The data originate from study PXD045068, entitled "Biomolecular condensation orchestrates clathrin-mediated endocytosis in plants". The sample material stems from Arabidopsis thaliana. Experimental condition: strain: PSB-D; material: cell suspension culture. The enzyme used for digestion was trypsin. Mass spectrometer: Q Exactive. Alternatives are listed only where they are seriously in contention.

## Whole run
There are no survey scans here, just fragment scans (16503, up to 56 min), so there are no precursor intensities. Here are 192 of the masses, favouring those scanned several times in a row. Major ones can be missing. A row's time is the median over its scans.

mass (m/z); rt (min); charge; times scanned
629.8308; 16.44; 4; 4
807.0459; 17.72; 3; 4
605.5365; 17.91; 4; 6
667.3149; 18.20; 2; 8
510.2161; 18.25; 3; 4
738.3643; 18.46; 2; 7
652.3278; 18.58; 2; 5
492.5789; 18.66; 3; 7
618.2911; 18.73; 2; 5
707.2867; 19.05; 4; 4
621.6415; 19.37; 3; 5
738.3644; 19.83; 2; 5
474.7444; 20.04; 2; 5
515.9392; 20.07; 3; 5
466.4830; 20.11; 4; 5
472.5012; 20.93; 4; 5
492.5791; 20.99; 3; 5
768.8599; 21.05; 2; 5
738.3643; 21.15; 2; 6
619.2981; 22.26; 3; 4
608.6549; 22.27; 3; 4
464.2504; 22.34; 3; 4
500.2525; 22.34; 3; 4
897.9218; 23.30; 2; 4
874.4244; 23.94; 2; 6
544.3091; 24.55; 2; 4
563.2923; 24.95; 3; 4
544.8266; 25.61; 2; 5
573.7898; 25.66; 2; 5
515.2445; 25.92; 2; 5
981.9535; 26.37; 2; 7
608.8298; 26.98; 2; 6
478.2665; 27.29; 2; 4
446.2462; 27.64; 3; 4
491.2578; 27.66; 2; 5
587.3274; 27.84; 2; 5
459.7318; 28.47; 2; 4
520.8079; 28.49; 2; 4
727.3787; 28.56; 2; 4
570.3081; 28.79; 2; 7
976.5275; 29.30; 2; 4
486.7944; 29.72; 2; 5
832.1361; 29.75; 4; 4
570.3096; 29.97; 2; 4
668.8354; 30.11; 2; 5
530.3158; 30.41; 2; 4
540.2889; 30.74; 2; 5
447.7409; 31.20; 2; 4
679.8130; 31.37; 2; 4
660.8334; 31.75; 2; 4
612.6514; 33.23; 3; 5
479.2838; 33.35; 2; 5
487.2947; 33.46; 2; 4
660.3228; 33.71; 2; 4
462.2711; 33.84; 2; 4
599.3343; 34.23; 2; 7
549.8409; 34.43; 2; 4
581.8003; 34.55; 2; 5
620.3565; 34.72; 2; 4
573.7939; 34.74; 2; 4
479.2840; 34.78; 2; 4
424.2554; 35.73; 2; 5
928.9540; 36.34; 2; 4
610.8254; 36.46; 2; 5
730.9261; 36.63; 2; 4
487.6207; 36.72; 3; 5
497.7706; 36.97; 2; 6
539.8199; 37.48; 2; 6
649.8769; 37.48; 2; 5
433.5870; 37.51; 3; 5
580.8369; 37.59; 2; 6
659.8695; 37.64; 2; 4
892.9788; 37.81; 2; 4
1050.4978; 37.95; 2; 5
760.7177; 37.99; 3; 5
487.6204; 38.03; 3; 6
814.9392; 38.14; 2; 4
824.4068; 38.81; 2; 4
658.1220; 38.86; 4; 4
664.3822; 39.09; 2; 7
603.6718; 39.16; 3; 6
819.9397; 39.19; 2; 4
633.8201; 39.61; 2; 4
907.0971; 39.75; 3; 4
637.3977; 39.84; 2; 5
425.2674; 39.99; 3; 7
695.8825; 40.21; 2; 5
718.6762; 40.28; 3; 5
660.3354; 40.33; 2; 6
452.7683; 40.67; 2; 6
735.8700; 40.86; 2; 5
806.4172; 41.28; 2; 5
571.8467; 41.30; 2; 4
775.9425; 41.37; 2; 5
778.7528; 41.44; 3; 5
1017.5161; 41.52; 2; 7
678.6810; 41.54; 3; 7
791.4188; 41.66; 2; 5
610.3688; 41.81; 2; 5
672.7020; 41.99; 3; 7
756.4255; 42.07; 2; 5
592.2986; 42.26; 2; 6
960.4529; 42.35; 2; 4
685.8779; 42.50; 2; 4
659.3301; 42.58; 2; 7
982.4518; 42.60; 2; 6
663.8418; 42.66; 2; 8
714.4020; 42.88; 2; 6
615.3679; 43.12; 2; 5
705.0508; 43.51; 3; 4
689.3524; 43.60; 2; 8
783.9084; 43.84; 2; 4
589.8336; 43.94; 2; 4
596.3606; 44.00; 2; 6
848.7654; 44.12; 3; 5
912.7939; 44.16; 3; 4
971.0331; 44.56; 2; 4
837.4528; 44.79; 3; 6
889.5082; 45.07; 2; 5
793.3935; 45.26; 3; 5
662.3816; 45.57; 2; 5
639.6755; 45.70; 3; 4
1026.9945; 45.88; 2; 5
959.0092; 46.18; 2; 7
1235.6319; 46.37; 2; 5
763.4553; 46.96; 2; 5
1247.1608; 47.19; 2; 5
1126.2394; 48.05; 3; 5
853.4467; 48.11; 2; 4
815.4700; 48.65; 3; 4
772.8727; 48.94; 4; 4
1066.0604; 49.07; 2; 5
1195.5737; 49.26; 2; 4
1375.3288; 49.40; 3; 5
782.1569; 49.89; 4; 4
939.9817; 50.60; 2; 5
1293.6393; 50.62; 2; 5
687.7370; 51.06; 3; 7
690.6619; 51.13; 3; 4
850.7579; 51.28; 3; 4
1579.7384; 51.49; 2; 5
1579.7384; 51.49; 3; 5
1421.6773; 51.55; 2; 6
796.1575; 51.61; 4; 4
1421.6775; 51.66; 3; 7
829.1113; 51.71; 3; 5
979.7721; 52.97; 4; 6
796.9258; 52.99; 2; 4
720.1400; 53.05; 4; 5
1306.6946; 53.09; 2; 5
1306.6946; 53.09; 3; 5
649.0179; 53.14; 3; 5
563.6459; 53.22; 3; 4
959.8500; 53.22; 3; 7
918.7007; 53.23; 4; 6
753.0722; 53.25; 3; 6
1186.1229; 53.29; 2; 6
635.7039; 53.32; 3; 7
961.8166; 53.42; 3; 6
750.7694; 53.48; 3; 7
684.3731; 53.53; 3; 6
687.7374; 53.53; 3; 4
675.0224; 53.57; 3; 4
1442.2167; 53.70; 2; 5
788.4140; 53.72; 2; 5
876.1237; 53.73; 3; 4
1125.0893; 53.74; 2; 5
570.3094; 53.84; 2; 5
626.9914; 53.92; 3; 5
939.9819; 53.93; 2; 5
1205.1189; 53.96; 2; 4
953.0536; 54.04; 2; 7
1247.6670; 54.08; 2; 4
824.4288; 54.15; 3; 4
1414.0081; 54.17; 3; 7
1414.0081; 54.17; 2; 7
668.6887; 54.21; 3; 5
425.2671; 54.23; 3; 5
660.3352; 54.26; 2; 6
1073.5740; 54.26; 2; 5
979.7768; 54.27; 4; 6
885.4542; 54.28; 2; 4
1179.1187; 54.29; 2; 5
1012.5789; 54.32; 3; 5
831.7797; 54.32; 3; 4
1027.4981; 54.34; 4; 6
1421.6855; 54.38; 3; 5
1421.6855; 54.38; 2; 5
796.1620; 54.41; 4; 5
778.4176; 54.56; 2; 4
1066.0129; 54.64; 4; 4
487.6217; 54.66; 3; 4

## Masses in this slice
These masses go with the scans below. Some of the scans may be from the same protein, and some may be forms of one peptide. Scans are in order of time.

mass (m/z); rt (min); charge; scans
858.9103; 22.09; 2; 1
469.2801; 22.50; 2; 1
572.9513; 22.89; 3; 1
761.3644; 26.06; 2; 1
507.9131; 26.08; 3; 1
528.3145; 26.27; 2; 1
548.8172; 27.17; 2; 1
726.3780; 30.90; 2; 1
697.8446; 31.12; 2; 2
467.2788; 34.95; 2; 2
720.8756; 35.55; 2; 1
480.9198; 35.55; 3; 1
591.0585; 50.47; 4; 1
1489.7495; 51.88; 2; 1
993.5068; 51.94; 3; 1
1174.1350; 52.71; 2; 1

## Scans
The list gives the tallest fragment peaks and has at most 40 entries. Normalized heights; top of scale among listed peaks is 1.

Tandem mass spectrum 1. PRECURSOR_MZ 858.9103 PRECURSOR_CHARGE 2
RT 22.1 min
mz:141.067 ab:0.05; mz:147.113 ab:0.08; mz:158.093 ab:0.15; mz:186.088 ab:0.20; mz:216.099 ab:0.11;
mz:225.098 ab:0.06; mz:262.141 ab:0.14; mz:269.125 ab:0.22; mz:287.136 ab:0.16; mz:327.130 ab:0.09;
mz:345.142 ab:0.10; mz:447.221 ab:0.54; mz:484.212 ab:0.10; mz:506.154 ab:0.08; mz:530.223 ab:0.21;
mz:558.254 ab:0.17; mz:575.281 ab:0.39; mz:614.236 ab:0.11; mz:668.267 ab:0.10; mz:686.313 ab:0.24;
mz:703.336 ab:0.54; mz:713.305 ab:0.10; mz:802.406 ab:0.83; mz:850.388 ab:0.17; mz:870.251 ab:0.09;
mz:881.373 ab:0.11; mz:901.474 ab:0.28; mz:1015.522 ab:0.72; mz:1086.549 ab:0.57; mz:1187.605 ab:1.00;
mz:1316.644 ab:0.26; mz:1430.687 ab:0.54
Peptide: NATNETANVVQQGQDK - confident, 99%
Source protein: J domain-containing protein (AXX17_At5g52090, A0A178UPU4)
Peak labels: 147.11: y1, 158.09: a2, 186.09: b2, 216.10: int. TN, 262.14: y2, 269.13: b3-H2O, 287.14: b3, 327.13: int. TNE-H2O, 345.14: int. TNE, 447.22: y4, 530.22: b5, 558.25: y5-NH3, 575.28: y5, 614.24: b6-NH3, 686.31: y6-NH3, 703.34: y6, 802.41: y7, 850.39: parent-NH3^2, 901.47: y8, 1015.52: y9, 1086.55: y10, 1187.61: y11, 1316.64: y12, 1430.69: y13

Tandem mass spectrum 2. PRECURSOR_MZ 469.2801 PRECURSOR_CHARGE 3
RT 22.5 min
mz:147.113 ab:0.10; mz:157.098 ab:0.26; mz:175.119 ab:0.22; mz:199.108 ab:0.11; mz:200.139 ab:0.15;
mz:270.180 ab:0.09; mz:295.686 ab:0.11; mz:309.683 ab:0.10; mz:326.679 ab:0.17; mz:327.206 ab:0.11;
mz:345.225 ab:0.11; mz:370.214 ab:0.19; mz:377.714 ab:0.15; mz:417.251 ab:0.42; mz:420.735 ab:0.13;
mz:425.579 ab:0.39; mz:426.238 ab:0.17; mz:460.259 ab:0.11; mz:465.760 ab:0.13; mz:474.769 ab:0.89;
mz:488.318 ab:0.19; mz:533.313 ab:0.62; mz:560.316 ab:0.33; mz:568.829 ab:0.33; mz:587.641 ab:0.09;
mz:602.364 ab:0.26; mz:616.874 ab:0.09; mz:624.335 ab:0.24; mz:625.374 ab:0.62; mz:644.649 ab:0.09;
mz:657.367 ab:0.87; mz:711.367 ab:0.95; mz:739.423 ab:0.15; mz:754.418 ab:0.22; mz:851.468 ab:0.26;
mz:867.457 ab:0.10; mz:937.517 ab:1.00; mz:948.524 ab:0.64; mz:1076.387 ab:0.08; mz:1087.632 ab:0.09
Peptide: GVLAKPTHNTIVR - confident, 99%
Source protein: Ornithine aminotransferase, mitochondrial (DELTA-OAT, Q9FNK4)
Peak labels: 157.10: b2, 175.12: y1, 270.18: b3, 327.21: int. KPT, 370.21: y6^2, 417.25: y11^3, 420.74: y7^2, 460.26: y8-H2O^2, 488.32: y4, 533.31: y9^2, 560.32: y10-NH3^2, 568.83: y10^2, 602.36: y5, 625.37: y11^2, 739.42: y6, 937.52: y8
Looks chimeric with: MPTKPPPPSQAVR (3+, m/z 469.26): 345.23: y3, 657.37: y6, 754.42: y7, 948.52: y9

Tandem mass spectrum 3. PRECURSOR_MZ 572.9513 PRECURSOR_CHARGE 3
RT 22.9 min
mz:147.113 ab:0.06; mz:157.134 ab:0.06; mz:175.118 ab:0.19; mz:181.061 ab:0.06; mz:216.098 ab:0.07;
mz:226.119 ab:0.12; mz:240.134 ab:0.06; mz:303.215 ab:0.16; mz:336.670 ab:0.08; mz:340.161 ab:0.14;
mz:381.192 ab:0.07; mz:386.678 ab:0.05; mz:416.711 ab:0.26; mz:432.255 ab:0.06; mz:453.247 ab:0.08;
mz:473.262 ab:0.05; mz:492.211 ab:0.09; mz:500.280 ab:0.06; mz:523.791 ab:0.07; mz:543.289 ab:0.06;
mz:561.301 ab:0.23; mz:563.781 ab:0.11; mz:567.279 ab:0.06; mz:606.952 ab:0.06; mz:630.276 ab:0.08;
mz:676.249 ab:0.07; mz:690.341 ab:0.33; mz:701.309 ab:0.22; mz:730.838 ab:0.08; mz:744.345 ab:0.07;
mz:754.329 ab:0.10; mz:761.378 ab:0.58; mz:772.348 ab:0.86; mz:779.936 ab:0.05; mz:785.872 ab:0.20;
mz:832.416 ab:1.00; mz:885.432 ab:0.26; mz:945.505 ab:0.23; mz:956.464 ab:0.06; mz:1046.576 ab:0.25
Peptide: KQEEDAAIAAEEEKR - confident, 99%
Source protein: Putative cell division related protein; 50012-47994 (F24K9.12, Q9CAY2)
Peak labels: 175.12: y1, 240.13: b2-NH3, 303.22: y2, 336.67: y5-H2O^2, 381.19: y6^2, 386.68: b7^2, 416.71: y7^2, 432.26: y3, 543.29: y4-H2O, 561.30: y4, 567.28: parent-NH3^3, 630.28: b5, 690.34: y5, 701.31: b6, 730.84: y13^2, 744.35: y6-NH3, 754.33: b7-H2O, 761.38: y6, 772.35: b7, 785.87: y14-H2O^2, 832.42: y7, 885.43: b8, 945.51: y8, 956.46: b9

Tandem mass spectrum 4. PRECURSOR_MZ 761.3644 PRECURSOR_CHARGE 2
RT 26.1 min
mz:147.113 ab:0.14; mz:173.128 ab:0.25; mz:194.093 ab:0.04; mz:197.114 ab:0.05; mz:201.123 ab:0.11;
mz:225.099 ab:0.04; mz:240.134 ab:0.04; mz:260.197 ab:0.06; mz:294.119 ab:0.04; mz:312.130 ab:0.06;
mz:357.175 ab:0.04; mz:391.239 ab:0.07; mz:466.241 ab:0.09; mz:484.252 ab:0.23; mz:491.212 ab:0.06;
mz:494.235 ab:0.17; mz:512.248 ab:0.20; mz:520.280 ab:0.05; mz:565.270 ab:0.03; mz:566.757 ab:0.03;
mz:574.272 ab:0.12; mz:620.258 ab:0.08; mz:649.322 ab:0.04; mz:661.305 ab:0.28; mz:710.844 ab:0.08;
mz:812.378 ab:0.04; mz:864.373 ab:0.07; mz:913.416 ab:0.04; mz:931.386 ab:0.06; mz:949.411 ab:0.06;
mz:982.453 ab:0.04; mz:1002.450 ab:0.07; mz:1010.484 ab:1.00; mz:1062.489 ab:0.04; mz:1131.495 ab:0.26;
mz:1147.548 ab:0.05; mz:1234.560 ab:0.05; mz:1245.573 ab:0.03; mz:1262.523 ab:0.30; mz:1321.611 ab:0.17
Peptide: TVSSHPTYEEMIK - confident, 99%
Source protein: Histone H1.1 (At1g06760, P26568)
Peak labels: 147.11: y1, 173.13: a2, 201.12: b2, 225.10: int. SH, 260.20: y2, 294.12: int. SSH-H2O, 312.13: int. SSH, 357.18: b4-H2O, 391.24: y3, 484.25: a5, 491.21: int. PTYE, 494.24: b5-H2O, 512.25: b5, 520.28: y4, 565.27: y9-H2O^2, 574.27: y9^2, 620.26: int. PTYEE, 649.32: y5, 661.31: y11^2, 710.84: y12^2, 812.38: y6, 913.42: y7, 1002.45: b9, 1010.48: y8, 1131.50: b10, 1147.55: y9, 1234.56: y10, 1262.52: b11, 1321.61: y11

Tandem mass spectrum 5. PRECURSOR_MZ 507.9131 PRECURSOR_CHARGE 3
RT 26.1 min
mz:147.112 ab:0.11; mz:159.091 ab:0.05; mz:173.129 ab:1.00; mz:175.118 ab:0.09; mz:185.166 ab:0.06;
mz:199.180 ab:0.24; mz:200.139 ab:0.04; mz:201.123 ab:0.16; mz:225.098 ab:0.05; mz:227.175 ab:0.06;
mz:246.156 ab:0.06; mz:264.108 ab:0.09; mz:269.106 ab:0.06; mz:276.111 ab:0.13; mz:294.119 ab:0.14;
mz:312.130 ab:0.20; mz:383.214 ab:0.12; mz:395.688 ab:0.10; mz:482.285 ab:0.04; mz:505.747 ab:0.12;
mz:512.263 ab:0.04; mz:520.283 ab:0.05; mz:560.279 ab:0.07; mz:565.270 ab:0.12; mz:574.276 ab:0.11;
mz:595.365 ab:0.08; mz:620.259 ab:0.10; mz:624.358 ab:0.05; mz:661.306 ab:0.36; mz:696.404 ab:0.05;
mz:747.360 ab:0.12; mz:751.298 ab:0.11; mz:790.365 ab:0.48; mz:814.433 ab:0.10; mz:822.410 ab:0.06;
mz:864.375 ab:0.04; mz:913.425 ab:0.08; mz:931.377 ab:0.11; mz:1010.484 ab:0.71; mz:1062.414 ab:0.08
Same neutral mass as scan 4, in a different charge state and at about the same time. The peaks in common include that scan's b2, y1, y4, y7, y8, y9^2 and y11^2.
Peptide: TVSSHPTYEEMIK - confident, 99%
Source protein: Histone H1.1 (At1g06760, P26568)
Peak labels: 147.11: y1, 173.13: a2, 201.12: b2, 225.10: int. SH, 294.12: int. SSH-H2O, 312.13: int. SSH, 505.75: y8^2, 520.28: y4, 565.27: y9-H2O^2, 574.28: y9^2, 620.26: int. PTYEE, 661.31: y11^2, 751.30: int. PTYEEM, 913.43: y7, 1010.48: y8

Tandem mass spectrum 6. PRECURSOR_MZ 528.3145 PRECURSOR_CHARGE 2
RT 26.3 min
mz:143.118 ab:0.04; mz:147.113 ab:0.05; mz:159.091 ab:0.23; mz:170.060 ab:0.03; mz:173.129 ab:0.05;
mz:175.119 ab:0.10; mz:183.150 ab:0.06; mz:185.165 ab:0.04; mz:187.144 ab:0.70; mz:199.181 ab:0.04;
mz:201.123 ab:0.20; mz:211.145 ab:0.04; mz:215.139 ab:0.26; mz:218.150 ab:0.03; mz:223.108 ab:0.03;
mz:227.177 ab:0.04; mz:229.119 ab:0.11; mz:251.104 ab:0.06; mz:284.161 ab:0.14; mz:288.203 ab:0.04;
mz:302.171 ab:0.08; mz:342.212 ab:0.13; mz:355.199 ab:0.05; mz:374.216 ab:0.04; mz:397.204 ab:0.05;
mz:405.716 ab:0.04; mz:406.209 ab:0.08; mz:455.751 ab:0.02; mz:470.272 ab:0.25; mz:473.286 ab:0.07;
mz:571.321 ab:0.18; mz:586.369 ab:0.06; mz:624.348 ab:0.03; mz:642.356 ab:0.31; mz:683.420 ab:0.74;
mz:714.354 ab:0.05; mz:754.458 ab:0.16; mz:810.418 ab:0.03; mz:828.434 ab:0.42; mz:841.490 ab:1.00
Peptide: TLSAPLVAQR - confident, 99%
Source protein: Putative cell division related protein; 50012-47994 (F24K9.12, Q9CAY2)
Peak labels: 173.13: int. LS-CO, 175.12: y1, 183.15: int. PL-CO, 187.14: a2, 201.12: int. LS, 211.15: int. PL, 215.14: b2, 284.16: b3-H2O, 302.17: b3, 342.21: y6^2, 355.20: b4-H2O, 374.22: y3, 473.29: y4, 586.37: y5, 683.42: y6, 754.46: y7, 841.49: y8
Looks chimeric with: VEWATPRPT (2+, m/z 528.78): 229.12: b2, 470.27: y4, 571.32: y5, 642.36: y6, 828.43: y7

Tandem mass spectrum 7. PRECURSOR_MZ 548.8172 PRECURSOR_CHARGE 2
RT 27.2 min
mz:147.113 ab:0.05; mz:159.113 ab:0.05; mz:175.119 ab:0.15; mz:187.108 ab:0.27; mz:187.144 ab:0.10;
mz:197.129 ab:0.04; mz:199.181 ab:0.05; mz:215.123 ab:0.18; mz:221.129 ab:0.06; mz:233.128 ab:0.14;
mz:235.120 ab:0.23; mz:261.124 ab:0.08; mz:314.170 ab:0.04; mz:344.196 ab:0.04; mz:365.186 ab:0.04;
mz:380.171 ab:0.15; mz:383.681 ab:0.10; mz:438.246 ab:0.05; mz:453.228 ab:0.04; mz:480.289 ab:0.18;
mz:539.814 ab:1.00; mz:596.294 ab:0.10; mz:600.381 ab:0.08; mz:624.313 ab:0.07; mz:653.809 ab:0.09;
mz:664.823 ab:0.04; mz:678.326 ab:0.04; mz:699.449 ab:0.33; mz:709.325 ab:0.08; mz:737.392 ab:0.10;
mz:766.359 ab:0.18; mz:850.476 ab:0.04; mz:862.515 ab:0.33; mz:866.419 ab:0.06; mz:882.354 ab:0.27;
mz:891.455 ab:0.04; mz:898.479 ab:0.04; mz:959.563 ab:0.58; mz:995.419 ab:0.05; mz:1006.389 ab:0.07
Peptide: HPYVQALLR - confident, 99%
Source protein: J domain-containing protein (AXX17_At5g52090, A0A178UPU4)
Peak labels: 175.12: y1, 233.13: int. PY-CO, 235.12: b2, 261.12: int. PY, 380.17: b3-H2O, 480.29: y8^2, 539.81: parent-H2O^2, 600.38: y5, 678.33: b6-H2O, 699.45: y6, 862.52: y7, 959.56: y8

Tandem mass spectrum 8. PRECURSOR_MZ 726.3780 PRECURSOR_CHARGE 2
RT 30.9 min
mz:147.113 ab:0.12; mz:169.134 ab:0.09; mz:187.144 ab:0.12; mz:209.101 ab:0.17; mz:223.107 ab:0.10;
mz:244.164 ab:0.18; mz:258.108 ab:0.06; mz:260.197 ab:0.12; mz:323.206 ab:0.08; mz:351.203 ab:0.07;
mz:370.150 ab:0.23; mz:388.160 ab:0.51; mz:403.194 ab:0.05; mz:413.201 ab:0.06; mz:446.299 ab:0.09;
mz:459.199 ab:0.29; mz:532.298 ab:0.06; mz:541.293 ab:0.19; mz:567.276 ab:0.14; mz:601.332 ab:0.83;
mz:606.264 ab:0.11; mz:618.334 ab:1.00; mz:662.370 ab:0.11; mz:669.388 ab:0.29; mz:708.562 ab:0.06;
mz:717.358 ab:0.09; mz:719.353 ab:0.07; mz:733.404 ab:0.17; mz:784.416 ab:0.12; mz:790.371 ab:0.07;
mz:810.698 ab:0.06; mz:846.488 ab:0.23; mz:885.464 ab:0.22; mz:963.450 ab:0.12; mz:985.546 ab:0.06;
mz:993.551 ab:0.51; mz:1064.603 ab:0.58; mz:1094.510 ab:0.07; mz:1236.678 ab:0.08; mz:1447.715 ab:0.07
Peptide: SYHAFLASESVIK - confident, 99%
Source protein: Large ribosomal subunit protein uL1y (RPL10AB, P59230)
Peak labels: 147.11: y1, 209.10: int. HA, 223.11: a2, 260.20: y2, 370.15: b3-H2O, 388.16: b3, 446.30: y4, 459.20: b4, 601.33: y11^2, 606.26: b5, 662.37: y6, 719.35: b6, 733.40: y7, 846.49: y8, 993.55: y9, 1064.60: y10

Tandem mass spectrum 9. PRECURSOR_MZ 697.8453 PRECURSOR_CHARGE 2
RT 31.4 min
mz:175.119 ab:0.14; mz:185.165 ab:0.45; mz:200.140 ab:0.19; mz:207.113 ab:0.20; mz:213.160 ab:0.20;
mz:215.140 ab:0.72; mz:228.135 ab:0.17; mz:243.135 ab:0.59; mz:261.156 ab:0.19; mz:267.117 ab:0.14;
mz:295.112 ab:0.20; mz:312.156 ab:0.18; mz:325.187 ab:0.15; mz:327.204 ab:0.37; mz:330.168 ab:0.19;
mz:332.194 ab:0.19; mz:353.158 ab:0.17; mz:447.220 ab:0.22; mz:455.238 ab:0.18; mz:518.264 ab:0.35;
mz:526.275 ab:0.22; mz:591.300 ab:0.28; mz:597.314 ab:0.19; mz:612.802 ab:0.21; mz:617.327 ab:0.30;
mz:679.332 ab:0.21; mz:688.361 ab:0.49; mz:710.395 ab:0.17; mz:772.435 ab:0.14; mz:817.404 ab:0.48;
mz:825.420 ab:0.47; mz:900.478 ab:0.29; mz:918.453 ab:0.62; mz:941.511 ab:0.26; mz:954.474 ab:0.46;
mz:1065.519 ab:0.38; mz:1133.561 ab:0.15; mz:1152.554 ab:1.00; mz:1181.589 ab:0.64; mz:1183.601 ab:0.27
Peptide: LESFTEAVADANK - confident, 99%
Source protein: Protein SGT1 homolog A (SGT1A, Q9SUR9)
Peak labels: 215.14: a2, 243.14: b2, 261.16: y2, 312.16: b3-H2O, 330.17: b3, 332.19: y3, 447.22: y4, 518.26: y5, 617.33: y6, 688.36: y7, 817.40: y8, 918.45: y9, 1065.52: y10, 1152.55: y11

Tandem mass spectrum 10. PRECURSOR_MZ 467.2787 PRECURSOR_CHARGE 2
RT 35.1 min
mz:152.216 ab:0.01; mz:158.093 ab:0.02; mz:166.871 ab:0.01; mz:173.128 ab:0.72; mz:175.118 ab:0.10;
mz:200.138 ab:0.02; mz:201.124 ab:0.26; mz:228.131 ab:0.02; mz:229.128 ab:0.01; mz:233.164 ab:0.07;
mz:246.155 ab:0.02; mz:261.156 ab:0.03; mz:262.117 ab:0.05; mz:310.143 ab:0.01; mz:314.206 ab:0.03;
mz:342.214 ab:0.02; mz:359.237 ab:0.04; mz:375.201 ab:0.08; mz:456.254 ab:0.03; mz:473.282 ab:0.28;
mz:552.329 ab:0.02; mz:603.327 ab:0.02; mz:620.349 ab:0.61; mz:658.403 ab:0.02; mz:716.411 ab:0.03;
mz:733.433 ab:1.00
Peptide: SILFNLAR - confident, 99%
Source protein: Probable desiccation-related protein LEA14 (LEA14, O03983)
Peak labels: 158.09: y1-NH3, 173.13: a2, 175.12: y1, 200.14: int. NL-CO, 201.12: b2, 228.13: int. NL, 229.13: y2-NH3, 246.16: y2, 262.12: int. FN, 314.21: b3, 342.21: y3-NH3, 359.24: y3, 375.20: int. LFN, 456.25: y4-NH3, 473.28: y4, 603.33: y5-NH3, 620.35: y5, 716.41: y6-NH3, 733.43: y6

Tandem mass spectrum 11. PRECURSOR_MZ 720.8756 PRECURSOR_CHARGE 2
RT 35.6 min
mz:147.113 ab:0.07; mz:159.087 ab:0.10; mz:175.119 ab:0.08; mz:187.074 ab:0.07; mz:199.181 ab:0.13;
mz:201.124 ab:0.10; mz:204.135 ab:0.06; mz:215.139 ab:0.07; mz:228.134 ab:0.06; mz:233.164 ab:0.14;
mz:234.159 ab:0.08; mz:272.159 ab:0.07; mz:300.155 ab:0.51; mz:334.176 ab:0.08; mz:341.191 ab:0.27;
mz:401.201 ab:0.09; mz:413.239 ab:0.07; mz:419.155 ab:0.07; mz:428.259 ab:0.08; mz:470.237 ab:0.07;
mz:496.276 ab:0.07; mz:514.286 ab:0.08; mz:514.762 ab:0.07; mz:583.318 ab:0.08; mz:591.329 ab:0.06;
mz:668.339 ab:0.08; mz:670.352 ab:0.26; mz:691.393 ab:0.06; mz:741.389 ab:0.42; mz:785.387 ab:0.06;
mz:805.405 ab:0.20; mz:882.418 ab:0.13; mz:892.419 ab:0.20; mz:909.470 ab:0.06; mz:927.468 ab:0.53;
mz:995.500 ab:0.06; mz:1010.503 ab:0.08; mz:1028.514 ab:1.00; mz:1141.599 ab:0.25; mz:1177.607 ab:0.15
Peptide: ADIITWASLEHGK - confident, 99%
Source protein: Protein SGT1 homolog A (SGT1A, Q9SUR9)
Peak labels: 147.11: y1, 187.07: b2, 201.12: int. SL, 204.14: y2, 215.14: int. IT, 272.16: a3, 300.16: b3, 341.19: y3, 401.20: int. ASLE, 413.24: b4, 470.24: y4, 496.28: b5-H2O, 514.29: b5, 514.76: y9^2, 583.32: y5, 670.35: y6, 741.39: y7, 927.47: y8, 1010.50: y9-H2O, 1028.51: y9, 1141.60: y10

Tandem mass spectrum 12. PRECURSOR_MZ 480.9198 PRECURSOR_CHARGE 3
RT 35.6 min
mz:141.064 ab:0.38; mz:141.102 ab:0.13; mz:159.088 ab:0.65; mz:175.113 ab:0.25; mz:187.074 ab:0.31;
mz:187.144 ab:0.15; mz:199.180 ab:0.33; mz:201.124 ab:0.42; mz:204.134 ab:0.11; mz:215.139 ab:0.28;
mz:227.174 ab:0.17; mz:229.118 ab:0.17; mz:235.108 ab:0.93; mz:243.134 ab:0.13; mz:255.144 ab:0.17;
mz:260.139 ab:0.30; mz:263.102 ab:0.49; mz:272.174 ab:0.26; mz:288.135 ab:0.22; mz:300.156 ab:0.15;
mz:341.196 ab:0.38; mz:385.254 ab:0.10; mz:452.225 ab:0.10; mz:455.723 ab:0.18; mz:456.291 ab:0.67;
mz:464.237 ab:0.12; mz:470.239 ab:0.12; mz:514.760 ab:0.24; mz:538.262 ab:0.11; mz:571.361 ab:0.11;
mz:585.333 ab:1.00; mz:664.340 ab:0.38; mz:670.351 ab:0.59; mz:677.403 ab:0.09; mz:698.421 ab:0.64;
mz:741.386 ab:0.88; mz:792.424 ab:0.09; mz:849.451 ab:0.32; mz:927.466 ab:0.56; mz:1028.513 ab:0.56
Same neutral mass as scan 11, in a different charge state and at about the same time. The peaks in common include scan 11's y2, y3, y4, y6, y7, y8, y9 and y9^2.
Peptide: ADIITWASLEHGK - confident, 99%
Source protein: Protein SGT1 homolog A (SGT1A, Q9SUR9)
Peak labels: 204.13: y2, 300.16: b3, 341.20: y3, 452.23: y4-H2O, 455.72: y8-NH3^2, 464.24: y8^2, 470.24: y4, 514.76: y9^2, 670.35: y6, 741.39: y7, 927.47: y8, 1028.51: y9

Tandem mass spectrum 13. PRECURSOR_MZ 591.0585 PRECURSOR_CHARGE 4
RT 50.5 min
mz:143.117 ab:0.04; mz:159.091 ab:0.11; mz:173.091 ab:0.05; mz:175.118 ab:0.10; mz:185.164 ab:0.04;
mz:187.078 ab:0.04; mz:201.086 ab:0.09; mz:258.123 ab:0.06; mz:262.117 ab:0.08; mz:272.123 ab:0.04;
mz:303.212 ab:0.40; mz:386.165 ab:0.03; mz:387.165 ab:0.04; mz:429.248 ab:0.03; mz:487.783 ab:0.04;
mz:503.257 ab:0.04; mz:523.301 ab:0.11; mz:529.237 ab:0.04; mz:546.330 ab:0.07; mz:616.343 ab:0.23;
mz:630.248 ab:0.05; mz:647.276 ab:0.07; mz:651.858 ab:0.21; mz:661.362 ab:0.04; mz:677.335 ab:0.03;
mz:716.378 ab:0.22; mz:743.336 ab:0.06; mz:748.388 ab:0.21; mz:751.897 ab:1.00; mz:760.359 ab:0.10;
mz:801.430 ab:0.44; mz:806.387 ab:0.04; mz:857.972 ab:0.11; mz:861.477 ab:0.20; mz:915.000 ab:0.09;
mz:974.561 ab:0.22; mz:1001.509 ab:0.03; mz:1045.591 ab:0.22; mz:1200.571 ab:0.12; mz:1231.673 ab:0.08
Peptide: GAEGAFNLVAEAWALLSDKDKR - confident, 99%
Source protein: J domain-containing protein (AXX17_At5g52090, A0A178UPU4)
Peak labels: 159.09: imm(W), 173.09: int. AE-CO, 175.12: y1, 201.09: int. AE, 258.12: int. AW, 262.12: int. FN, 272.12: int. AEA, 303.21: y2, 386.17: b5, 387.17: int. EAW, 487.78: y8^2, 523.30: y9^2, 546.33: y4, 616.34: y10^2, 630.25: b7-NH3, 647.28: b7, 651.86: y11^2, 661.36: y5, 716.38: y12^2, 743.34: b8-NH3, 748.39: y6, 751.90: y13^2, 760.36: b8, 801.43: y14^2, 857.97: y15^2, 861.48: y7, 915.00: y16^2, 974.56: y8, 1045.59: y9, 1231.67: y10

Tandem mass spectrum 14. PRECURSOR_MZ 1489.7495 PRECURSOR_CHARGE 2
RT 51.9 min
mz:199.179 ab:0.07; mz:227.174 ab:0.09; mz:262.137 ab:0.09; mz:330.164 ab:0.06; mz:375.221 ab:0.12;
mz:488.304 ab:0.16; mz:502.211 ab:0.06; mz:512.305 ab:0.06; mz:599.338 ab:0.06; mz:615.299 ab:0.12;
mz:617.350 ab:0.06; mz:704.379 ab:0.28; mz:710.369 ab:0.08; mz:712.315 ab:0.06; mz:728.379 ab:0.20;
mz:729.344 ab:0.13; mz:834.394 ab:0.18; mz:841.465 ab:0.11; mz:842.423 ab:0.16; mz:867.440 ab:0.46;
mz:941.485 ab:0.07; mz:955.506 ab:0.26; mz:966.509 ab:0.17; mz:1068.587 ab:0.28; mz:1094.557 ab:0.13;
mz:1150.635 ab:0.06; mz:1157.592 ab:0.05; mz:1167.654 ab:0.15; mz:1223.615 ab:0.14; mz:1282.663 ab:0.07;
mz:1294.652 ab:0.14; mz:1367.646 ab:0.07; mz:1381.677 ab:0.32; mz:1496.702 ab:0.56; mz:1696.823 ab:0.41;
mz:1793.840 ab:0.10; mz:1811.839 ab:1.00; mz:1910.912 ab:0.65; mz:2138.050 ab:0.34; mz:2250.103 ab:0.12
Peptide: LILGDSELNLVDTVDSAEQVYSELLDK - probable, 90%
Source protein: Uncharacterized protein (AXX17_At5g16920, A0A178UJH9)
Peak labels: 199.18: a2, 227.17: b2, 262.14: y2, 330.16: int. SEL, 375.22: y3, 488.30: y4, 512.31: b5, 599.34: b6, 617.35: y5, 704.38: y6, 710.37: b7-H2O, 728.38: b7, 841.47: b8, 867.44: y7, 955.51: b9, 966.51: y8, 1068.59: b10, 1094.56: y9, 1150.64: b11-NH3, 1167.65: b11, 1223.62: y10, 1294.65: y11, 1367.65: y25-H2O^2, 1381.68: y12, 1496.70: y13, 1696.82: y15, 1793.84: y16-H2O, 1811.84: y16, 1910.91: y17, 2138.05: y19

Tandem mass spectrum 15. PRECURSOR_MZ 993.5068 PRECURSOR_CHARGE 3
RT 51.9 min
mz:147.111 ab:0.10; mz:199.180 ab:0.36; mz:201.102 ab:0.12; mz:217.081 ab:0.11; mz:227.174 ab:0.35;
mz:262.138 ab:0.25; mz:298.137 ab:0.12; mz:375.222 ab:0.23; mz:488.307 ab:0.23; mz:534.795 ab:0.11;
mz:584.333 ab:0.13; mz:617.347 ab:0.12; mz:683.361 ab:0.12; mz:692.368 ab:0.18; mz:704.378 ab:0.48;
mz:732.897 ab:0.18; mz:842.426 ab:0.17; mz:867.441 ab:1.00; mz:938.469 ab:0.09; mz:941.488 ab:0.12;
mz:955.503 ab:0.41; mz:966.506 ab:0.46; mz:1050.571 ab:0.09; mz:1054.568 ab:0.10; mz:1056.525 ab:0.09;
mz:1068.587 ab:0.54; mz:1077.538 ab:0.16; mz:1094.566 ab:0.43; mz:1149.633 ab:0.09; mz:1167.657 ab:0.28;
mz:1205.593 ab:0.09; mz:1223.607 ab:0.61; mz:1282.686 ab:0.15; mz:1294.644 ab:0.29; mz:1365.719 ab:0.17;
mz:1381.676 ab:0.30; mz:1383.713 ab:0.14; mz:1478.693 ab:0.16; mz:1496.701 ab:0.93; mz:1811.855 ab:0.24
Same neutral mass as scan 14, in a different charge state and at about the same time. The peaks in common include that scan's y7, y8, y9, y10, y11, y12, y13 and y16.
Peptide: LILGDSELNLVDTVDSAEQVYSELLDK - confident, 98%
Source protein: Uncharacterized protein (AXX17_At5g16920, A0A178UJH9)
Peak labels: 147.11: y1, 199.18: a2, 217.08: int. SE, 227.17: b2, 262.14: y2, 375.22: y3, 488.31: y4, 617.35: y5, 704.38: y6, 867.44: y7, 938.47: b9-NH3, 955.50: b9, 966.51: y8, 1050.57: b10-H2O, 1068.59: b10, 1077.54: y9-NH3, 1094.57: y9, 1167.66: b11, 1205.59: y10-H2O, 1223.61: y10, 1282.69: b12, 1294.64: y11, 1365.72: b13-H2O, 1381.68: y12, 1478.69: y13-H2O, 1496.70: y13, 1811.86: y16

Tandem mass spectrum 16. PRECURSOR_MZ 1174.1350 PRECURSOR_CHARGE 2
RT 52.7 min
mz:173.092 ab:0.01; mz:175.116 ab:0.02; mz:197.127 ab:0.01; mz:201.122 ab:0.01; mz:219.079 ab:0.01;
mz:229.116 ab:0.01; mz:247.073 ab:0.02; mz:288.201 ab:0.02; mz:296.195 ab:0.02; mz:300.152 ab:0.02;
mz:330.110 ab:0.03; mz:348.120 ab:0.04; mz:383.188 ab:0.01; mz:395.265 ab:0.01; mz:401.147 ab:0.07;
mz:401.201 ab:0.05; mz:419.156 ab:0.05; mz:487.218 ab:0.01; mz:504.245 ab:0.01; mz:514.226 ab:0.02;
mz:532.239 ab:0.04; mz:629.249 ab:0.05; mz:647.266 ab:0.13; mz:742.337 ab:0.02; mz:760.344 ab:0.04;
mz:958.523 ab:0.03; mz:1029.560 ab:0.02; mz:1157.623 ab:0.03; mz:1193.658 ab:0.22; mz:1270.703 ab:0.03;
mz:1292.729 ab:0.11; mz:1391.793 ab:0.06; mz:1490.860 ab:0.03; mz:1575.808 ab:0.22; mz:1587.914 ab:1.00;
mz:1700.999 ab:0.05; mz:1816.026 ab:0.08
Peptide: DMTALDIPVVVPYSILFNLAR - confident, 99%
Source protein: Probable desiccation-related protein LEA14 (LEA14, O03983)
Peak labels: 173.09: int. TA, 175.12: y1, 197.13: int. PV, 201.12: int. SI, 219.08: a2, 229.12: int. LD, 247.07: b2, 296.20: int. PVV, 300.15: int. ALD, 330.11: b3-H2O, 348.12: b3, 395.27: int. PVVV, 401.15: b4-H2O, 401.20: int. TALD, 419.16: b4, 504.25: a5, 514.23: b5-H2O, 532.24: b5, 629.25: b6-H2O, 647.27: b6, 742.34: b7-H2O, 760.34: b7, 1193.66: y10, 1292.73: y11, 1391.79: y12, 1490.86: y13, 1587.91: y14, 1701.00: y15, 1816.03: y16

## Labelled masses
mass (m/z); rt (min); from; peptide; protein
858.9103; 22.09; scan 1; NATNETANVVQQGQDK; J domain-containing protein (A0A178UPU4)
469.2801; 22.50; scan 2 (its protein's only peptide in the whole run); GVLAKPTHNTIVR; DELTA-OAT (rests on one peptide)
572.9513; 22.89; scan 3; KQEEDAAIAAEEEKR; F24K9.12
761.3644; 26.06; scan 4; TVSSHPTYEEMIK; At1g06760
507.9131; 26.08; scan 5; TVSSHPTYEEMIK; At1g06760
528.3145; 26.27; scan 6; TLSAPLVAQR; F24K9.12
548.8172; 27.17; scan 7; HPYVQALLR; J domain-containing protein (A0A178UPU4)
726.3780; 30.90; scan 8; SYHAFLASESVIK; RPL10AB
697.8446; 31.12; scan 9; LESFTEAVADANK; SGT1A
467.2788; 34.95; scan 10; SILFNLAR; LEA14
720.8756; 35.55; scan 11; ADIITWASLEHGK; SGT1A
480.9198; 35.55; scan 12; ADIITWASLEHGK; SGT1A
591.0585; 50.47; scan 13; GAEGAFNLVAEAWALLSDKDKR; J domain-containing protein (A0A178UPU4)
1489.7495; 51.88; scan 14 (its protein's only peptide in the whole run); LILGDSELNLVDTVDSAEQVYSELLDK; Uncharacterized protein (A0A178UJH9) (rests on one peptide)
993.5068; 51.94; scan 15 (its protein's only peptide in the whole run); LILGDSELNLVDTVDSAEQVYSELLDK; Uncharacterized protein (A0A178UJH9) (rests on one peptide)
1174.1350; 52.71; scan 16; DMTALDIPVVVPYSILFNLAR; LEA14

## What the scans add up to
- Scans 1, 7 and 13: 3 peptides of J domain-containing protein (AXX17_At5g52090, A0A178UPU4). These scans cover residues 102-123, 302-317 and 390-398 of its 760 residues.
- Scans 3 and 6: 2 peptides of Putative cell division related protein; 50012-47994 (F24K9.12, Q9CAY2). These scans cover residues 338-352 and 388-397 of its 663 residues.
- Scans 9, 11 and 12: 2 peptides of Protein SGT1 homolog A (SGT1A, Q9SUR9). These scans cover residues 49-61 and 229-241 of its 350 residues.
- Scans 10 and 16: 2 peptides of Probable desiccation-related protein LEA14 (LEA14, O03983). These scans cover residues 86-106 of its 151 residues.